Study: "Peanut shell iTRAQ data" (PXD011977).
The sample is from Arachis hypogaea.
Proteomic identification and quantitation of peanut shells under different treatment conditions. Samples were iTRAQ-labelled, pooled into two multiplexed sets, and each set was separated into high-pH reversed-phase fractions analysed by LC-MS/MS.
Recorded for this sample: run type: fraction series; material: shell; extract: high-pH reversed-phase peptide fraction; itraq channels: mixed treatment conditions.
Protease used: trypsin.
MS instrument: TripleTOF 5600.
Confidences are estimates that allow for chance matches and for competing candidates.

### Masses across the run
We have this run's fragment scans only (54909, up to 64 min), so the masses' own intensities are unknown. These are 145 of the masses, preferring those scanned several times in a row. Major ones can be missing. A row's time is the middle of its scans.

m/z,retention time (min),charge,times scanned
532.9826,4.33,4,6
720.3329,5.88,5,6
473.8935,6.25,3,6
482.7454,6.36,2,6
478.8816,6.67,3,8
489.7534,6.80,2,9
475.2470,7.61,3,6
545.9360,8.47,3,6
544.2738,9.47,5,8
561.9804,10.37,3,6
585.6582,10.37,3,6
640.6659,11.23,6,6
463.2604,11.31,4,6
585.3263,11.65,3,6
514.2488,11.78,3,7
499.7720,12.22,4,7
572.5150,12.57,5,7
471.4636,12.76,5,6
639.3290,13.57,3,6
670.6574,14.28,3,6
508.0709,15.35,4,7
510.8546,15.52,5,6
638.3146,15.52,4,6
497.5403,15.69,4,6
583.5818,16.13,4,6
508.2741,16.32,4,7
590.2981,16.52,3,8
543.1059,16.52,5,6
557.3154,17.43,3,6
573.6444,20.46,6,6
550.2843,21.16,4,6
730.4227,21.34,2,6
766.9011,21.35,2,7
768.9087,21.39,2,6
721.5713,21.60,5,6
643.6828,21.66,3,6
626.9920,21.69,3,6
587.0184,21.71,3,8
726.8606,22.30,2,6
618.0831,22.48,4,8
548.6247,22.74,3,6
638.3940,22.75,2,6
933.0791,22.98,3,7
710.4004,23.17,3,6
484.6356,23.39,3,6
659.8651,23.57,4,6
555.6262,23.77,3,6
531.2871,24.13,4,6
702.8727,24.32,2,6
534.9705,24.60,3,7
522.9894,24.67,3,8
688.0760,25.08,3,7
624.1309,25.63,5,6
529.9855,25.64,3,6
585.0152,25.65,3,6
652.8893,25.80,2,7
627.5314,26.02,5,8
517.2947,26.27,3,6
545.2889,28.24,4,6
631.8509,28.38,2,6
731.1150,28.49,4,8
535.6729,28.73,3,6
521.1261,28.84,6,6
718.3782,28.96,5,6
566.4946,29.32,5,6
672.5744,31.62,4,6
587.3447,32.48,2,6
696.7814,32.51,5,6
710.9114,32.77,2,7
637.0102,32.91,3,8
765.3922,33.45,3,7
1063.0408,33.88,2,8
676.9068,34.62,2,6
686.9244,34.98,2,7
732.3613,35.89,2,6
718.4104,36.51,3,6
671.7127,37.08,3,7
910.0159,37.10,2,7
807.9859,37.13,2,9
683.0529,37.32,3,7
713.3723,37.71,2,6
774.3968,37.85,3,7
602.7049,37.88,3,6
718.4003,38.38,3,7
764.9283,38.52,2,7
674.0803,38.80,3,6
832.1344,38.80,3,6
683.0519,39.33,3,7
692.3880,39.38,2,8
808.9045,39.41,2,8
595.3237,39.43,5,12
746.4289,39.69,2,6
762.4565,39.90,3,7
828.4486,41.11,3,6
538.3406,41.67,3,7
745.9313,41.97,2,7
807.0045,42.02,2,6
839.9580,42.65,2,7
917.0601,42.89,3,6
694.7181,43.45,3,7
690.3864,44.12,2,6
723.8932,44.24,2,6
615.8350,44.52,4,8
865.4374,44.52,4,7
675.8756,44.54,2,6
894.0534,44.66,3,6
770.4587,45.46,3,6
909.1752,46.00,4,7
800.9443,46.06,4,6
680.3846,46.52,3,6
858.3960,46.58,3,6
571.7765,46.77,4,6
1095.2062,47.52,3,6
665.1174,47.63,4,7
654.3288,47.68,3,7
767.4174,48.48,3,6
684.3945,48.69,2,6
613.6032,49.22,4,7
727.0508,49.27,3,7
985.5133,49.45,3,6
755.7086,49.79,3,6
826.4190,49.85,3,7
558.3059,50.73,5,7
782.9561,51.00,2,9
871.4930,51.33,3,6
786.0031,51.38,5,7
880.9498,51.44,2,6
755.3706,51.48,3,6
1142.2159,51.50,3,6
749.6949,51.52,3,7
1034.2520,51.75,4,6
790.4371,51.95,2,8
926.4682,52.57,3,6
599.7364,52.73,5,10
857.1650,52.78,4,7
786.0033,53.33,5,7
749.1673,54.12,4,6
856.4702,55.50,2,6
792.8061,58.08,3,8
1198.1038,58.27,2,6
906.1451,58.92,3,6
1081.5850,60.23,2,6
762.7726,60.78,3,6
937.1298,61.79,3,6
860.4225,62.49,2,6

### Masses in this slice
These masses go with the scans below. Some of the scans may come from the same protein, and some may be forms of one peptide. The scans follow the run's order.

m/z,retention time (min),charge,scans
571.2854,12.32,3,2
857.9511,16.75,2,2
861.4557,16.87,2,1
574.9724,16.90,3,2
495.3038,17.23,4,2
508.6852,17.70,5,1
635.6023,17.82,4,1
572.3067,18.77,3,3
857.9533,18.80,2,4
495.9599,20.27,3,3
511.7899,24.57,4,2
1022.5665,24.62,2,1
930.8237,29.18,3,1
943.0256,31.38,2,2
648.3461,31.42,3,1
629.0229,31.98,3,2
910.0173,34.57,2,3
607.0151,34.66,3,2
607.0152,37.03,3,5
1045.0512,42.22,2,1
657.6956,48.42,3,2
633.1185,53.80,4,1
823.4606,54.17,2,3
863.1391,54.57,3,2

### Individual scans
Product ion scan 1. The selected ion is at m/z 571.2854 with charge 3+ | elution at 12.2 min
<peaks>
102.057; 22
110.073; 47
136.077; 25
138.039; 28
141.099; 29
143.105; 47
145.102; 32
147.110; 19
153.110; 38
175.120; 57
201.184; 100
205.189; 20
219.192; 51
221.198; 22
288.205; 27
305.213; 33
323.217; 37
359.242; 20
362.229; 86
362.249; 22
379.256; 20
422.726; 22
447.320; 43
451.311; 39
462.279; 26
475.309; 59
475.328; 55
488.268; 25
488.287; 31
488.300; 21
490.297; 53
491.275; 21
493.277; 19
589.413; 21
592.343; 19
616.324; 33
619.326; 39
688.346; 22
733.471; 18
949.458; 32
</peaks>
Best candidate: (itraq8)-GQESENFQEAIR (99%)
What each peak is:
mz,ion
102.057,imm E
175.120,y1
288.205,y2
305.213,intact tag
359.242,y3
362.229,b1
488.287,y4
490.297,b2
619.326,b3
949.458,b6

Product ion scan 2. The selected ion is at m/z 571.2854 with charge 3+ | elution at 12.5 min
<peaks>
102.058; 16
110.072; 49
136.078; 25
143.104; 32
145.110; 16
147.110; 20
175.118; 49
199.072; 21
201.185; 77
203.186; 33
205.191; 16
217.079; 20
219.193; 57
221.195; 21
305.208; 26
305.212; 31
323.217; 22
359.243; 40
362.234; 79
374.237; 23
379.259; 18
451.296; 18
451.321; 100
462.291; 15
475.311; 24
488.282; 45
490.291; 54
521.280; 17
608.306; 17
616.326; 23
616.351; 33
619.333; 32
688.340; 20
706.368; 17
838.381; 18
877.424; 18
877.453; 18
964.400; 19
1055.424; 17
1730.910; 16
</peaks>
The same precursor as scan 1 and at about the same time. The peaks in common include that scan's b1, b2, b3, y1, y3 and y4.
Best candidate: (itraq8)-GQESENFQEAIR (99%)
What each peak is:
mz,ion
175.118,y1
305.212,intact tag
359.243,y3
362.234,b1
462.291,a2
488.282,y4
490.291,b2
619.333,b3
706.368,b4
877.453,y7

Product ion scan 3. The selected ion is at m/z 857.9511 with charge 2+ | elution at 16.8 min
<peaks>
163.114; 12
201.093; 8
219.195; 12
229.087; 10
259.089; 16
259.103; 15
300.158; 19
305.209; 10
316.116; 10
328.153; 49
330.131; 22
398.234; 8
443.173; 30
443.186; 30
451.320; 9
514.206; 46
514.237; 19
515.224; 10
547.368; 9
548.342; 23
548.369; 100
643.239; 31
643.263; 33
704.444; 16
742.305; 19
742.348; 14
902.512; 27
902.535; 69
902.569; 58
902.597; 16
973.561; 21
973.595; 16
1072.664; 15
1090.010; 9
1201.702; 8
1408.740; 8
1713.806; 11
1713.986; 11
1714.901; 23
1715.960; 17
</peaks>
Best candidate: (ac)-ADVDAEVAPTGVPK(itraq8) (99%)
What each peak is:
mz,ion
300.158,a3
305.209,intact tag
316.116,internal DAE
328.153,b3
330.131,internal DVD
443.173,b4
451.320,y1
514.206,b5
548.369,y2
643.263,b6
902.569,y6
973.595,y7
1072.664,y8
1201.702,y9
1714.901,p

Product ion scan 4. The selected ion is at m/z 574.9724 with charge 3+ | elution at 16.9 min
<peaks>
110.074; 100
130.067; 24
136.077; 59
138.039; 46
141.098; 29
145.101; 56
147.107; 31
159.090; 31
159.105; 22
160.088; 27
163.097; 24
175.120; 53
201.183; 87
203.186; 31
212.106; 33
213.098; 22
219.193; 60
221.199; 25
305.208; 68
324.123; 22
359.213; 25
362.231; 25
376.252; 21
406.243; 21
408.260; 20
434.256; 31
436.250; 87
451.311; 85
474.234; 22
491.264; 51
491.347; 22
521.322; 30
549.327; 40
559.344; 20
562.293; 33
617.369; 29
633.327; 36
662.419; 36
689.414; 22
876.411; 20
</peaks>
Best candidate: (itraq8)-MLLSPNEAASAGTR as its M+1 isotope (99%)
What each peak is:
mz,ion
175.120,y1
408.260,a1
436.250,b1
474.234,y5-NH3
549.327,b2
562.293,y6
633.327,y7
662.419,b3
876.411,y9

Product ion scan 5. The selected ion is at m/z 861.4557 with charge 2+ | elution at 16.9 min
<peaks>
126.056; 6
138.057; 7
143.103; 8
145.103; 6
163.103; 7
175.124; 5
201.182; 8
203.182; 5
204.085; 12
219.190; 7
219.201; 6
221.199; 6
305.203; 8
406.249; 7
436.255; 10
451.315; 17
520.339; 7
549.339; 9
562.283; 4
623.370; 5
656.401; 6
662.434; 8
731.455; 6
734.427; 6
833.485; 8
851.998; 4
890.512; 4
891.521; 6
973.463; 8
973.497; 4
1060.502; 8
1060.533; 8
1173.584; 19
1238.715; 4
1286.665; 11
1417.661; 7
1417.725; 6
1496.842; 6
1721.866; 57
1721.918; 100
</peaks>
Best candidate: (itraq8)-MLLSPNEAASAGTR (90%)
What each peak is:
mz,ion
436.255,b1
549.339,b2
562.283,y6
662.434,b3
731.455,b4-H2O
973.463,y10
1060.502,y11
1173.584,y12
1286.665,y13
1721.918,p

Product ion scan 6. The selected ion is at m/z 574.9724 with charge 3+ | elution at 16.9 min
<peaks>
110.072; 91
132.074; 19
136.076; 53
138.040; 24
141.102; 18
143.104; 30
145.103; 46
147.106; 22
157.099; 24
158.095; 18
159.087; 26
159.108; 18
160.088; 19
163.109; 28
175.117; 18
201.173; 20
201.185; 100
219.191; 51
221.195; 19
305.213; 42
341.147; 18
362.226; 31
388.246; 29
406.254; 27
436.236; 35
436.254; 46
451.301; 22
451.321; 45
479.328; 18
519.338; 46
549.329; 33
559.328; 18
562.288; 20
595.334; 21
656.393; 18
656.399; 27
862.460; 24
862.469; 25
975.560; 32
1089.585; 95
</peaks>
Best candidate: (itraq8)-MLLSPNEAASAGTR as its M+1 isotope (55%); alternatively something unlisted (45%)
What each peak is:
mz,ion
158.095,y1-NH3
175.117,y1
436.254,b1
549.329,b2
562.288,y6
1089.585,b7

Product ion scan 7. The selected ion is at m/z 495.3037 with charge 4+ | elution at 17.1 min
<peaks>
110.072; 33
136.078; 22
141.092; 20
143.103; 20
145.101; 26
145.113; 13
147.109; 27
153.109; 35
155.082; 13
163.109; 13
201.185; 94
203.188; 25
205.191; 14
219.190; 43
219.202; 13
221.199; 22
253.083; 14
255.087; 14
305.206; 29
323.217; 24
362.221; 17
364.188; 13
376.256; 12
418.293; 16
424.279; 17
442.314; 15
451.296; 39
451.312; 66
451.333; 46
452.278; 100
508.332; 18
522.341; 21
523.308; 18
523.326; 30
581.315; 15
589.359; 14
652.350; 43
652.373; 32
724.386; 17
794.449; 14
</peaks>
Best candidate: (itraq8)-FAEAATSLK(itraq8)K(itraq8) (98%)
What each peak is:
mz,ion
424.279,a1
442.314,y2(2+)
451.312,y1
452.278,b1
523.326,b2
652.350,b3
794.449,b5

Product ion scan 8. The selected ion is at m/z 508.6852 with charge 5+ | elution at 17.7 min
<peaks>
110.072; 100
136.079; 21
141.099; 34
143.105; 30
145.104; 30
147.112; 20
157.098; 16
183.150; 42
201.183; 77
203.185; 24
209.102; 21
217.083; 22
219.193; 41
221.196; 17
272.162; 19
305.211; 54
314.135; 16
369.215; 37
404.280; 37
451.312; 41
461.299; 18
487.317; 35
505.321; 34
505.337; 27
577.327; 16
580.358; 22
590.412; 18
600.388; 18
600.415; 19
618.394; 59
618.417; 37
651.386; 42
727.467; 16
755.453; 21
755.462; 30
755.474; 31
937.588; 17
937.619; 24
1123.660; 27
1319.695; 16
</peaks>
Best candidate: (itraq8)-VTLHPITGPPSEFAHAEK(itraq8) (99%)
What each peak is:
mz,ion
110.072,imm H
305.211,intact tag
314.135,internal PSE
404.280,b1
451.312,y1
487.317,b2-H2O
505.321,b2
580.358,y2
590.412,a3
600.388,b3-H2O
618.417,b3
651.386,y3
755.474,b4
1123.660,b8
1319.695,y9

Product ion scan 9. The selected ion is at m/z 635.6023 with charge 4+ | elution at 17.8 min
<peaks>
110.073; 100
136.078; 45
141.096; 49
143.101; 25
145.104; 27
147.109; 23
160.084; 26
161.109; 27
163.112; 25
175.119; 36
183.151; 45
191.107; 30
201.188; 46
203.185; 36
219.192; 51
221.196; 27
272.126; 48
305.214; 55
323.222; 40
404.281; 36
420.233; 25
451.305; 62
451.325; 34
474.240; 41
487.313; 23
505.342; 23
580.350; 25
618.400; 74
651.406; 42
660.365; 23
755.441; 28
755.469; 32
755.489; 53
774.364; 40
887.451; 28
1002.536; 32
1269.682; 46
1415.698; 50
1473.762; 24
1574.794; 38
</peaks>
The same neutral mass as scan 8, in a different charge state and at about the same time. Recurring here: scan 8's b1, b4 and y2.
Best candidate: (itraq8)-VTLHPITGPPSEFAHAEK(itraq8) (90%)
What each peak is:
mz,ion
110.073,imm H
305.214,intact tag
404.281,b1
451.325,y1
487.313,b2-H2O
580.350,y2
651.406,y3
755.469,b4
1473.762,y11
1574.794,y12

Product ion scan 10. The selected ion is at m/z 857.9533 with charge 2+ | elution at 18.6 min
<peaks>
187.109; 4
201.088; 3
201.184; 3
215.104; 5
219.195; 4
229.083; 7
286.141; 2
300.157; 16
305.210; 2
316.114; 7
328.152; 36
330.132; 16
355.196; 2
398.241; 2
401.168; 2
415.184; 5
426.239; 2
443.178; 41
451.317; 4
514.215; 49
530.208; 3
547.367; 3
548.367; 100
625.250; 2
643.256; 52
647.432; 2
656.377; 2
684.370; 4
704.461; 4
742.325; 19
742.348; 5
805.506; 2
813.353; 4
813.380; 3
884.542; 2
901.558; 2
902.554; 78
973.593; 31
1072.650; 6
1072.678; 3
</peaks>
Same precursor as scan 3, but 2 min later. The peaks in common include scan 3's b4, b5, b6, y1, y2, y6, y7 and y8.
Best candidate: (ac)-ADVDAEVAPTGVPK(itraq8) (99%)
What each peak is:
mz,ion
187.109,internal DV-CO
201.088,a2
215.104,internal DV
229.083,b2
286.141,internal VDA
300.157,a3
305.210,intact tag
316.114,internal DAE
328.152,b3
355.196,internal PTGV
401.168,internal DVDA
415.184,a4
443.178,b4
451.317,y1
514.215,b5
548.367,y2
625.250,b6-H2O
643.256,b6
647.432,y3
704.461,y4
742.325,b7
805.506,y5
813.353,b8
884.542,y6-H2O
902.554,y6
973.593,y7
1072.678,y8

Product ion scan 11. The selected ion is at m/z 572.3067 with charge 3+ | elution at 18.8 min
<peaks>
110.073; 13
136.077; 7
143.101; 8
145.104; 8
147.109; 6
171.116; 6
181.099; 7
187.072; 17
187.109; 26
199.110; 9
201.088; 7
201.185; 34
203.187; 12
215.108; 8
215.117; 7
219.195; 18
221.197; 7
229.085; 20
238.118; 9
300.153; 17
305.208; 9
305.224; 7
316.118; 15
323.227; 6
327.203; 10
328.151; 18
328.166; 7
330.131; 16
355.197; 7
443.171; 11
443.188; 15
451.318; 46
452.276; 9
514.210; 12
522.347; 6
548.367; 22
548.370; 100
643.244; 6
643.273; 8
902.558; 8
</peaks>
The same neutral mass as scan 10, in a different charge state and at about the same time. Shared peaks include that scan's b2, b3, b4, b5, y1, y2 and y6.
Best candidate: (ac)-ADVDAEVAPTGVPK(itraq8) (99%)
What each peak is:
mz,ion
187.072,internal DA
201.088,a2
229.085,b2
300.153,a3
328.151,b3
330.131,internal DVD
355.197,internal PTGV
443.171,b4
451.318,y1
514.210,b5
548.370,y2
902.558,y6

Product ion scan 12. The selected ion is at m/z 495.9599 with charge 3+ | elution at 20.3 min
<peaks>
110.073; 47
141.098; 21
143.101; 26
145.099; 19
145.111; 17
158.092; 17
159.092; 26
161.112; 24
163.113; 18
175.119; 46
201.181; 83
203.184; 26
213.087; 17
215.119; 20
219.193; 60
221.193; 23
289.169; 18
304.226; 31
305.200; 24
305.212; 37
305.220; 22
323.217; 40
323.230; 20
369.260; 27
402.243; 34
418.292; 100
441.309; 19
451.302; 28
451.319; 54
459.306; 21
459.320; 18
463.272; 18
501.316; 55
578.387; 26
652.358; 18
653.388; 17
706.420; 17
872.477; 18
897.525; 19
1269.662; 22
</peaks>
Best candidate: (itraq8)-LPDGGQIVIGGR (90%)
What each peak is:
mz,ion
158.092,y1-NH3
175.119,y1
305.212,intact tag
402.243,y4
418.292,b1
501.316,y5
872.477,b6

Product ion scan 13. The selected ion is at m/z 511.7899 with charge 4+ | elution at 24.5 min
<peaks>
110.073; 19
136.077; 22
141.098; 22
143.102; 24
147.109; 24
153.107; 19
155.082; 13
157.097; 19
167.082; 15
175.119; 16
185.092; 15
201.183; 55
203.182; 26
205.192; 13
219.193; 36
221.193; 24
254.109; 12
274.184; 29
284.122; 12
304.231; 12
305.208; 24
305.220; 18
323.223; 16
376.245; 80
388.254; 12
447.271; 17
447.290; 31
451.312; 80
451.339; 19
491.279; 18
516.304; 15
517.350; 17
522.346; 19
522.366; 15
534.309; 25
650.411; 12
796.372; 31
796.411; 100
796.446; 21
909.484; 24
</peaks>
Best candidate: (itraq8)-AASFN(deam)IIPSSTGAAK(itraq8) (98%)
What each peak is:
mz,ion
305.208,intact tag
376.245,b1
447.290,b2
451.312,y1
516.304,b3-H2O
522.346,y2
534.309,b3
650.411,y4
796.411,b5
909.484,b6

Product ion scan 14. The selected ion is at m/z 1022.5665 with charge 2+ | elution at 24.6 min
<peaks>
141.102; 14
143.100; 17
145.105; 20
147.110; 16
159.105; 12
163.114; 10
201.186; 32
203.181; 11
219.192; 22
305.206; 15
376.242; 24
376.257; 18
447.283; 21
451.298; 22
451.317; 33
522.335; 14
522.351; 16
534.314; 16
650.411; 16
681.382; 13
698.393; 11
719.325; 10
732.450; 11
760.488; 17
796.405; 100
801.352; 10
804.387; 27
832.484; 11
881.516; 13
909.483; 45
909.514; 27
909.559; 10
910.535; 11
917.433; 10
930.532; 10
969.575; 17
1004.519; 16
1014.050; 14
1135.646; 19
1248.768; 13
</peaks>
Same neutral mass as scan 13, at another charge and at about the same time. Shared peaks include that scan's b1, b2, b3, b5, b6, y1, y2 and y4.
Best candidate: (itraq8)-AASFN(deam)IIPSSTGAAK(itraq8) (98%)
What each peak is:
mz,ion
376.242,b1
447.283,b2
451.317,y1
522.351,y2
534.314,b3
650.411,y4
681.382,b4
796.405,b5
909.483,b6
1014.050,p-NH3(2+)
1135.646,y9

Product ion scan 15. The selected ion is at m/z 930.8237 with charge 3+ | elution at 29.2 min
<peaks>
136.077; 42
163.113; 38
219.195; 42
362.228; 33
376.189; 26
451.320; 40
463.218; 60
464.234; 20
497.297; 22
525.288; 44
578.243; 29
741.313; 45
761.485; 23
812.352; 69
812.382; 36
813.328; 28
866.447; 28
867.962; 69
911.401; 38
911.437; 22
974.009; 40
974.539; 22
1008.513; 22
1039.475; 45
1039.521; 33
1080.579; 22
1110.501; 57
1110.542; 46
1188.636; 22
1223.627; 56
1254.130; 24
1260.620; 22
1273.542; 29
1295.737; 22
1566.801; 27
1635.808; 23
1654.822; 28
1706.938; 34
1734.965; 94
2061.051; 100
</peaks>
Best candidate: (itraq8)-ESQRPVYPFSAIVGQDEMK(itraq8) as its M+1 isotope (45%); alternatively (itraq8)-LHAELVEQYNGVWHHSRVRR (5%); alternatively something unlisted (50%)
The evidence is split between these peptides.
What each peak is for the leading candidate:
mz,ion
136.077,imm Y
451.320,y1
974.009,b15-NH3(2+)
1566.801,b11
2061.051,b16-H2O

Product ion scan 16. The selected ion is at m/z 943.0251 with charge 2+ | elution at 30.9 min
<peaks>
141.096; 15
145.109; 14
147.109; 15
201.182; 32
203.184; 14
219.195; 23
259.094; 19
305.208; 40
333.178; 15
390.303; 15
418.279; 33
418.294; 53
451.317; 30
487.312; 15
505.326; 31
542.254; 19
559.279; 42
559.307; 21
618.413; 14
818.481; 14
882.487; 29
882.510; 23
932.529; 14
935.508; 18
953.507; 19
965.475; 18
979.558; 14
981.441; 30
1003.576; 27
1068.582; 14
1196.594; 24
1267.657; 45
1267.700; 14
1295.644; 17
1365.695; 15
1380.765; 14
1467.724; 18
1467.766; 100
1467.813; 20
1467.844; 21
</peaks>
Best candidate: (itraq8)-ISIAENAPLLPEASR (70%); alternatively (itraq8)-ISLAENAPLLPEASR (30%)
Mass alone cannot separate the I and L versions.
What each peak is for the leading candidate:
mz,ion
390.303,a1
418.294,b1
487.312,b2-H2O
505.326,b2
542.254,y5-NH3
559.279,y5
618.413,b3
818.481,b5
882.510,y8
932.529,b6
935.508,y9-H2O
1003.576,b7
1267.657,y12
1380.765,y13
1467.766,y14

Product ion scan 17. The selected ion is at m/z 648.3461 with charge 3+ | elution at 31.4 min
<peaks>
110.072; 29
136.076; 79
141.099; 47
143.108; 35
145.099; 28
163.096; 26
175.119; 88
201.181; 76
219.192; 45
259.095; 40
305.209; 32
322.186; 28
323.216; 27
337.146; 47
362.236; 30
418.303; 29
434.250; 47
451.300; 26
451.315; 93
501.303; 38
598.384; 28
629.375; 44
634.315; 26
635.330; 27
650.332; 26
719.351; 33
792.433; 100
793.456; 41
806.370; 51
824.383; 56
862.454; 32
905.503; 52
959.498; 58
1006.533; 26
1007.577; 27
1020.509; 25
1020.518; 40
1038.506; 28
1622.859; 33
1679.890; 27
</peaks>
Best candidate: (itraq8)-ESESSITLYQVLNR (99%)
What each peak is:
mz,ion
136.076,imm Y
175.119,y1
305.209,intact tag
434.250,b1
501.303,y4
629.375,y5
650.332,b3
719.351,b4-H2O
792.433,y6
806.370,b5-H2O
824.383,b5
905.503,y7
1020.518,b7-H2O
1038.506,b7

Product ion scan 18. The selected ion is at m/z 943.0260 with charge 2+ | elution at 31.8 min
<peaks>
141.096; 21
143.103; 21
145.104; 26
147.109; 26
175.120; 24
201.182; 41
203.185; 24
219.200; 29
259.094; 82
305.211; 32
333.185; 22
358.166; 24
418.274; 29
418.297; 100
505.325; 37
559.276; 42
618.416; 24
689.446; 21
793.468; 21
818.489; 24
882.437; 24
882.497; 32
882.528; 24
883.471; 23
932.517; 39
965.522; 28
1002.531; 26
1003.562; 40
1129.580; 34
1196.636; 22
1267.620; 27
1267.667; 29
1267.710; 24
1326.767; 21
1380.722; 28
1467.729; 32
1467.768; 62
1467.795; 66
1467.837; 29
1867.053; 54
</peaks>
Best candidate: (itraq8)-ISIAENAPLLPEASR (70%); alternatively (itraq8)-ISLAENAPLLPEASR (30%)
Mass alone cannot separate the I and L versions.
What each peak is for the leading candidate:
mz,ion
175.120,y1
305.211,intact tag
333.185,y3
418.297,b1
505.325,b2
559.276,y5
618.416,b3
689.446,b4
818.489,b5
882.497,y8
932.517,b6
1003.562,b7
1196.636,y11
1267.667,y12
1326.767,b10
1380.722,y13
1467.768,y14

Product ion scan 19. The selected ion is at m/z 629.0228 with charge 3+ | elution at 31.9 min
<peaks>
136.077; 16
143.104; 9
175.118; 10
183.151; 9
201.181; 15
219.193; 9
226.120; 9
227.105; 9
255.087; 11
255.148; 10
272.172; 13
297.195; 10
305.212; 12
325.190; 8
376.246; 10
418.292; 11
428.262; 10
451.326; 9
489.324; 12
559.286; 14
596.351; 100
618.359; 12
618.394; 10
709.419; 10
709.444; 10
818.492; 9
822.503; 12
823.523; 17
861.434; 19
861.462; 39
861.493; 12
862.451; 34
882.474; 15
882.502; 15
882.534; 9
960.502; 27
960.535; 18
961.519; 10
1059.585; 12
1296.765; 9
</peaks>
Best candidate: (itraq8)-ISIAENAPLLPEASR (60%); alternatively (itraq8)-ISLAENAPLLPEASR (25%)
Mass alone cannot separate the I and L versions.
What each peak is for the leading candidate:
mz,ion
175.118,y1
305.212,intact tag
418.292,b1
559.286,y5
818.492,b5
882.502,y8

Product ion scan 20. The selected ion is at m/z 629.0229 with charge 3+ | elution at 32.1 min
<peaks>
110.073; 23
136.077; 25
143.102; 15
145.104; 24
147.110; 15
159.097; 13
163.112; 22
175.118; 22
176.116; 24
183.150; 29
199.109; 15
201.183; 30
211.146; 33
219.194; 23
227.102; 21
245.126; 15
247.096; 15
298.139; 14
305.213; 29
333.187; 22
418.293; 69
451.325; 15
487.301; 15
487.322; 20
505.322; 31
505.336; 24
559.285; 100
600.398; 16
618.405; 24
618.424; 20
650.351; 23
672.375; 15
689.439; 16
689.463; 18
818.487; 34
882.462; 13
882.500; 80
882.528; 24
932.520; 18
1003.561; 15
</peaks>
Best candidate: (itraq8)-ISIAENAPLLPEASR (70%); alternatively (itraq8)-ISLAENAPLLPEASR (30%)
Mass alone cannot separate the I and L versions.
What each peak is for the leading candidate:
mz,ion
175.118,y1
227.102,internal PE
245.126,y2-NH3
298.139,internal PEA
305.213,intact tag
333.187,y3
418.293,b1
487.322,b2-H2O
505.322,b2
559.285,y5
600.398,b3-H2O
618.405,b3
672.375,y6
689.439,b4
818.487,b5
882.500,y8
932.520,b6
1003.561,b7

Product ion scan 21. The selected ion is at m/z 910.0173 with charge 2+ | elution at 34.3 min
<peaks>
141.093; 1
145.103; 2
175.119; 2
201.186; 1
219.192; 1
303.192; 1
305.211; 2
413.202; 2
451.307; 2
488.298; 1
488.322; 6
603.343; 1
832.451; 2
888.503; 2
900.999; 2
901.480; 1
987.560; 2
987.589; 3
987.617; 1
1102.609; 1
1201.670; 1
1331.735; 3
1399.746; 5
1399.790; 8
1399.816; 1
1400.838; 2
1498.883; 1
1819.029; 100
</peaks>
Best candidate: not identified

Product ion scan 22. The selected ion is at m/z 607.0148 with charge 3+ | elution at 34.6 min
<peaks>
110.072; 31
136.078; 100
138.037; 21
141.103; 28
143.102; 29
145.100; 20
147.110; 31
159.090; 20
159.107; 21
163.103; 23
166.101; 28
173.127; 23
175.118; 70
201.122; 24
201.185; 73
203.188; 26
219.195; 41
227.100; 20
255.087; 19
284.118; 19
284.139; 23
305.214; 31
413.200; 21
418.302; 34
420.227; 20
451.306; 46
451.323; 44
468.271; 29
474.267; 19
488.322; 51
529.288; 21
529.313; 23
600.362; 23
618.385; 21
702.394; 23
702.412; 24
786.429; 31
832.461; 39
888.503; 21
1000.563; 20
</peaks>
Best candidate: (itraq8)-VP(ox)TVDVSVVDLTVR (40%); alternatively something unlisted (60%)
What each peak is:
mz,ion
175.118,y1
305.214,intact tag
488.322,y4
600.362,b3-H2O
618.385,b3
702.412,y6
832.461,b5
888.503,y8
1000.563,b7-H2O

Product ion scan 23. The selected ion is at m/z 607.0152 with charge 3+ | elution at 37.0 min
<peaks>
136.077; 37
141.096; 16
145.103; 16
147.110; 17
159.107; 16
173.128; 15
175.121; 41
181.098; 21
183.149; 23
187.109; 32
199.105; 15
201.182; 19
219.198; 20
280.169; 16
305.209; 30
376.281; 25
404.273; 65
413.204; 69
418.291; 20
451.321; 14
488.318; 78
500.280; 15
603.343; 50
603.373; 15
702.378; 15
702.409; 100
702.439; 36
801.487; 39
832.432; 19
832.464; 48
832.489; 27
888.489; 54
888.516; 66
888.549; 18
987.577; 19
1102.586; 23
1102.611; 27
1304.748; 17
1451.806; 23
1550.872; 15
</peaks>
Best candidate: (itraq8)-VP(ox)TVDVSVVDLTVR (70%); alternatively something unlisted (30%)
What each peak is:
mz,ion
175.121,y1
187.109,internal VS
376.281,a1
404.273,b1
488.318,y4
603.343,y5
702.409,y6
801.487,y7
832.464,b5
888.516,y8
987.577,y9
1102.611,y10

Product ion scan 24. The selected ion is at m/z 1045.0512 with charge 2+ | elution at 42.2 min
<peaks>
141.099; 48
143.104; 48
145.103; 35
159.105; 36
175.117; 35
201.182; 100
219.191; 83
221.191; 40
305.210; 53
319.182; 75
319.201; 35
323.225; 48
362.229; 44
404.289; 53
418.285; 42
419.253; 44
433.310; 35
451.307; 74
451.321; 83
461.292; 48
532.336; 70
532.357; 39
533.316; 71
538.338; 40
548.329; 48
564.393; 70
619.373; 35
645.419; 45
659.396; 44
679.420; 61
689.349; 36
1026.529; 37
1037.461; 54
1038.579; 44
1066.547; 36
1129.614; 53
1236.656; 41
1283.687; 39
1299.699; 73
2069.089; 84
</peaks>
Best candidate: (itraq8)-GVSAWNFDLDDLK(itraq8) as its M+1 isotope (98%)
What each peak is:
mz,ion
305.210,intact tag
362.229,b1
433.310,a2
451.321,y1
461.292,b2
548.329,b3
564.393,y2
619.373,b4
679.420,y3
1066.547,b7
1283.687,y8

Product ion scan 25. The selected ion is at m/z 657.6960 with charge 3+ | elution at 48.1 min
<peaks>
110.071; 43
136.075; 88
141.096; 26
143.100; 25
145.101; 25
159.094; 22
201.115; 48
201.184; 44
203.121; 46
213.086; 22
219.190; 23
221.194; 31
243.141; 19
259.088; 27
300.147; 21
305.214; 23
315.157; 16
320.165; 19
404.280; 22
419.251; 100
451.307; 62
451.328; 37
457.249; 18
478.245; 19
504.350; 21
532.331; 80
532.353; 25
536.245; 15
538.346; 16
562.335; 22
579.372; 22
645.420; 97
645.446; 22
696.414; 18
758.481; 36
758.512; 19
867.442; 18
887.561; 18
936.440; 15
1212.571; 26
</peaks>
Best candidate: (itraq8)-ALVGIEMQDNGSK(itraq8) as its M+1 isotope (40%); alternatively something unlisted (60%)
What each peak is:
mz,ion
305.214,intact tag
451.307,y1
538.346,y2
645.420,b4
758.512,b5
887.561,b6
1212.571,y8

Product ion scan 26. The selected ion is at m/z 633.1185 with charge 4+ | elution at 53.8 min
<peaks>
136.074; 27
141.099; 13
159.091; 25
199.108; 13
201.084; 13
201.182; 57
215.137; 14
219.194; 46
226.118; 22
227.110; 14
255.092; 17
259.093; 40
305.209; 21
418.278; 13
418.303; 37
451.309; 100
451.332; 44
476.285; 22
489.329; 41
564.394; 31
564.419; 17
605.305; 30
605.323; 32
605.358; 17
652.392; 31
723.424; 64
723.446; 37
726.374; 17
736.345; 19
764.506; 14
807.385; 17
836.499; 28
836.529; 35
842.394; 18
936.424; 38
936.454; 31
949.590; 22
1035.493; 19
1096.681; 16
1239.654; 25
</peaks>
Best candidate: (itraq8)-LAYAILFPEPSTSASLLK(itraq8) (99%)
What each peak is:
mz,ion
136.074,imm Y
305.209,intact tag
418.278,y5(2+)
418.303,b1
451.309,y1
489.329,b2
564.394,y2
652.392,b3
723.424,b4
764.506,y4
836.529,b5
949.590,b6
1096.681,b7

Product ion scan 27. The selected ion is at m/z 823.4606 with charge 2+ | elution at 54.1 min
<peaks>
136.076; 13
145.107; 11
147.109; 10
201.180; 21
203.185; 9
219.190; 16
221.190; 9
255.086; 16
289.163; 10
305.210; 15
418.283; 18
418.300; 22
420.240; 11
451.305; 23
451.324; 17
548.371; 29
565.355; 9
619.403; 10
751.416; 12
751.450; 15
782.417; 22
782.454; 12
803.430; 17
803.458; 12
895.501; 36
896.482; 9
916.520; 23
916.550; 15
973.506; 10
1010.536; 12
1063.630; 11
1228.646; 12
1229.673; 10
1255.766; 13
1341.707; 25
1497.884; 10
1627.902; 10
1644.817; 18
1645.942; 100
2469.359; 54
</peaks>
Best candidate: (itraq8)-LFADLPPLWNR (99%)
What each peak is:
mz,ion
289.163,y2
305.210,intact tag
418.300,b1
565.355,b2
751.416,b4
782.417,y6
895.501,y7
1010.536,y8
1228.646,y10

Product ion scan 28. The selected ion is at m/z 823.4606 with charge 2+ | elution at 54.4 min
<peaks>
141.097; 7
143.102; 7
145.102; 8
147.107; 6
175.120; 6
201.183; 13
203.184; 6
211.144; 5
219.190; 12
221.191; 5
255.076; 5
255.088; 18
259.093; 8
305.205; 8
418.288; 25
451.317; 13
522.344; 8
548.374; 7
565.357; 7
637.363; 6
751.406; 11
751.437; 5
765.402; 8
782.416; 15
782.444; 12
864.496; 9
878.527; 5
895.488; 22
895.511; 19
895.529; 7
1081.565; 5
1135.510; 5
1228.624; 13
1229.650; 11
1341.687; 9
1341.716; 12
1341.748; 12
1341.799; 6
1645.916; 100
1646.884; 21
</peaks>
Same precursor as scan 27 and at about the same time. The peaks in common include that scan's b2, y7 and y10.
Best candidate: (itraq8)-LFADLPPLWNR (99%)
What each peak is:
mz,ion
175.120,y1
418.288,b1
565.357,b2
751.437,b4
765.402,y6-NH3
782.444,y6
864.496,b5
895.511,y7
1081.565,y9
1228.624,y10
1645.916,p

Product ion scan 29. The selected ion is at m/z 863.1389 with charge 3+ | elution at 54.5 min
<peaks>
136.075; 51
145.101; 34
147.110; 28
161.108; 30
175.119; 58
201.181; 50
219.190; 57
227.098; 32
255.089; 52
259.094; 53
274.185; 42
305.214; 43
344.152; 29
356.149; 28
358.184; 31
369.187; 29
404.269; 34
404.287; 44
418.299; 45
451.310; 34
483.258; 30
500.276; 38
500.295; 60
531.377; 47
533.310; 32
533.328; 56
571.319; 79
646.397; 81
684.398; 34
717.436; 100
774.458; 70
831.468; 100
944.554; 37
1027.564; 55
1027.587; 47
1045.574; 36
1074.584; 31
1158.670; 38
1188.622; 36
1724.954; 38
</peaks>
Best candidate: (itraq8)-VEIAGPSSLVAADEIFLAPEVR (99%)
What each peak is:
mz,ion
175.119,y1
274.185,y2
404.287,b1
483.258,y4-NH3
500.276,y4
533.328,b2
571.319,y5
646.397,b3
684.398,y6
717.436,b4
774.458,b5
831.468,y7
944.554,y8
1027.564,b8-H2O
1045.574,b8
1158.670,b9
1188.622,y10

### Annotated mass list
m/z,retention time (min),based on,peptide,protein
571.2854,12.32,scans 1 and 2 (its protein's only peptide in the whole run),(itraq8)-GQESENFQEAIR,Protein argonaute (A0A445DKV8) (rests on one peptide)
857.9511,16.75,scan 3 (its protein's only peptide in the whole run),(ac)-ADVDAEVAPTGVPK(itraq8),40S ribosomal protein S15 (A0A445A988) (rests on one peptide)
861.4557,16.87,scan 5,(itraq8)-MLLSPNEAASAGTR,CCR4-NOT transcription complex subunit (A0A445EHC9)
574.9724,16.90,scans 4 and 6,(itraq8)-MLLSPNEAASAGTR as its M+1 isotope,CCR4-NOT transcription complex subunit (A0A445EHC9)
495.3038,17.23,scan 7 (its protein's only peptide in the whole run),(itraq8)-FAEAATSLK(itraq8)K(itraq8),protein disulfide-isomerase (A0A444Y916) (rests on one peptide)
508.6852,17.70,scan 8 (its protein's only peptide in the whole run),(itraq8)-VTLHPITGPPSEFAHAEK(itraq8),Ferritin (A0A445EA24) (rests on one peptide)
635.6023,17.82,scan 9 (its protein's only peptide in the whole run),(itraq8)-VTLHPITGPPSEFAHAEK(itraq8),Ferritin (A0A445EA24) (rests on one peptide)
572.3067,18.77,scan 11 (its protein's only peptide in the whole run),(ac)-ADVDAEVAPTGVPK(itraq8),40S ribosomal protein S15 (A0A445A988) (rests on one peptide)
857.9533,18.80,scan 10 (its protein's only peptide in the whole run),(ac)-ADVDAEVAPTGVPK(itraq8),40S ribosomal protein S15 (A0A445A988) (rests on one peptide)
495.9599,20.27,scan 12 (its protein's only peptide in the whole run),(itraq8)-LPDGGQIVIGGR,Aldehyde oxidase GLOX (A0A444YGF4) (rests on one peptide)
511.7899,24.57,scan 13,(itraq8)-AASFN(deam)IIPSSTGAAK(itraq8),Glyceraldehyde-3-phosphate dehydrogenase (A0A445DWQ9)
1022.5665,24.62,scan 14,(itraq8)-AASFN(deam)IIPSSTGAAK(itraq8),Glyceraldehyde-3-phosphate dehydrogenase (A0A445DWQ9)
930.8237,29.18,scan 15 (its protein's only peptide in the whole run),(itraq8)-ESQRPVYPFSAIVGQDEMK(itraq8) as its M+1 isotope (only a guess),"Mg-protoporphyrin IX chelatase (A0A445DQT9), if the peptide is right (rests on one peptide)"
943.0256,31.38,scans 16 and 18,(itraq8)-ISIAENAPLLPEASR (I or L uncertain),Uncharacterized protein (A0A444ZVY7)
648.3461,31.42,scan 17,(itraq8)-ESESSITLYQVLNR,Uncharacterized protein (A0A444ZVY7)
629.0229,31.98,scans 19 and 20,(itraq8)-ISIAENAPLLPEASR (I or L uncertain),Uncharacterized protein (A0A444ZVY7)
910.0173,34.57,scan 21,no label,-
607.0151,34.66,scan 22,(itraq8)-VP(ox)TVDVSVVDLTVR (only a guess),"Glyceraldehyde-3-phosphate dehydrogenase (A0A445DWQ9), if the peptide is right"
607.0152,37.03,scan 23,(itraq8)-VP(ox)TVDVSVVDLTVR (uncertain),"Glyceraldehyde-3-phosphate dehydrogenase (A0A445DWQ9), if the peptide is right"
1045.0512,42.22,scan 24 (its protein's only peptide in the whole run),(itraq8)-GVSAWNFDLDDLK(itraq8) as its M+1 isotope,Protein kinase domain-containing protein (A0A444XPC4) (rests on one peptide)
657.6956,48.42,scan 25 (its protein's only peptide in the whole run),(itraq8)-ALVGIEMQDNGSK(itraq8) as its M+1 isotope (only a guess),"Uncharacterized protein (A0A445AUH4), if the peptide is right (rests on one peptide)"
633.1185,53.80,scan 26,(itraq8)-LAYAILFPEPSTSASLLK(itraq8),Uncharacterized protein (A0A444ZVY7)
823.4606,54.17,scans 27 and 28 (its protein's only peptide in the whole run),(itraq8)-LFADLPPLWNR,Protein kinase domain-containing protein (A0A444XPC4) (rests on one peptide)
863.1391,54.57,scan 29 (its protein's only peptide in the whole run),(itraq8)-VEIAGPSSLVAADEIFLAPEVR,non-specific serine/threonine protein kinase (A0A445CTB7) (rests on one peptide)

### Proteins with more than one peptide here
- Scans 16, 17, 18, 19, 20 and 26: 3 peptides of Uncharacterized protein (Ahy_B03g062943, A0A444ZVY7). These scans cover residues 38-69 and 73-87 of its 238 residues.
- Scans 24, 27 and 28: 2 peptides of Protein kinase domain-containing protein (Ahy_B09g097333, A0A444XPC4). These scans cover residues 293-303 and 336-348 of its 729 residues.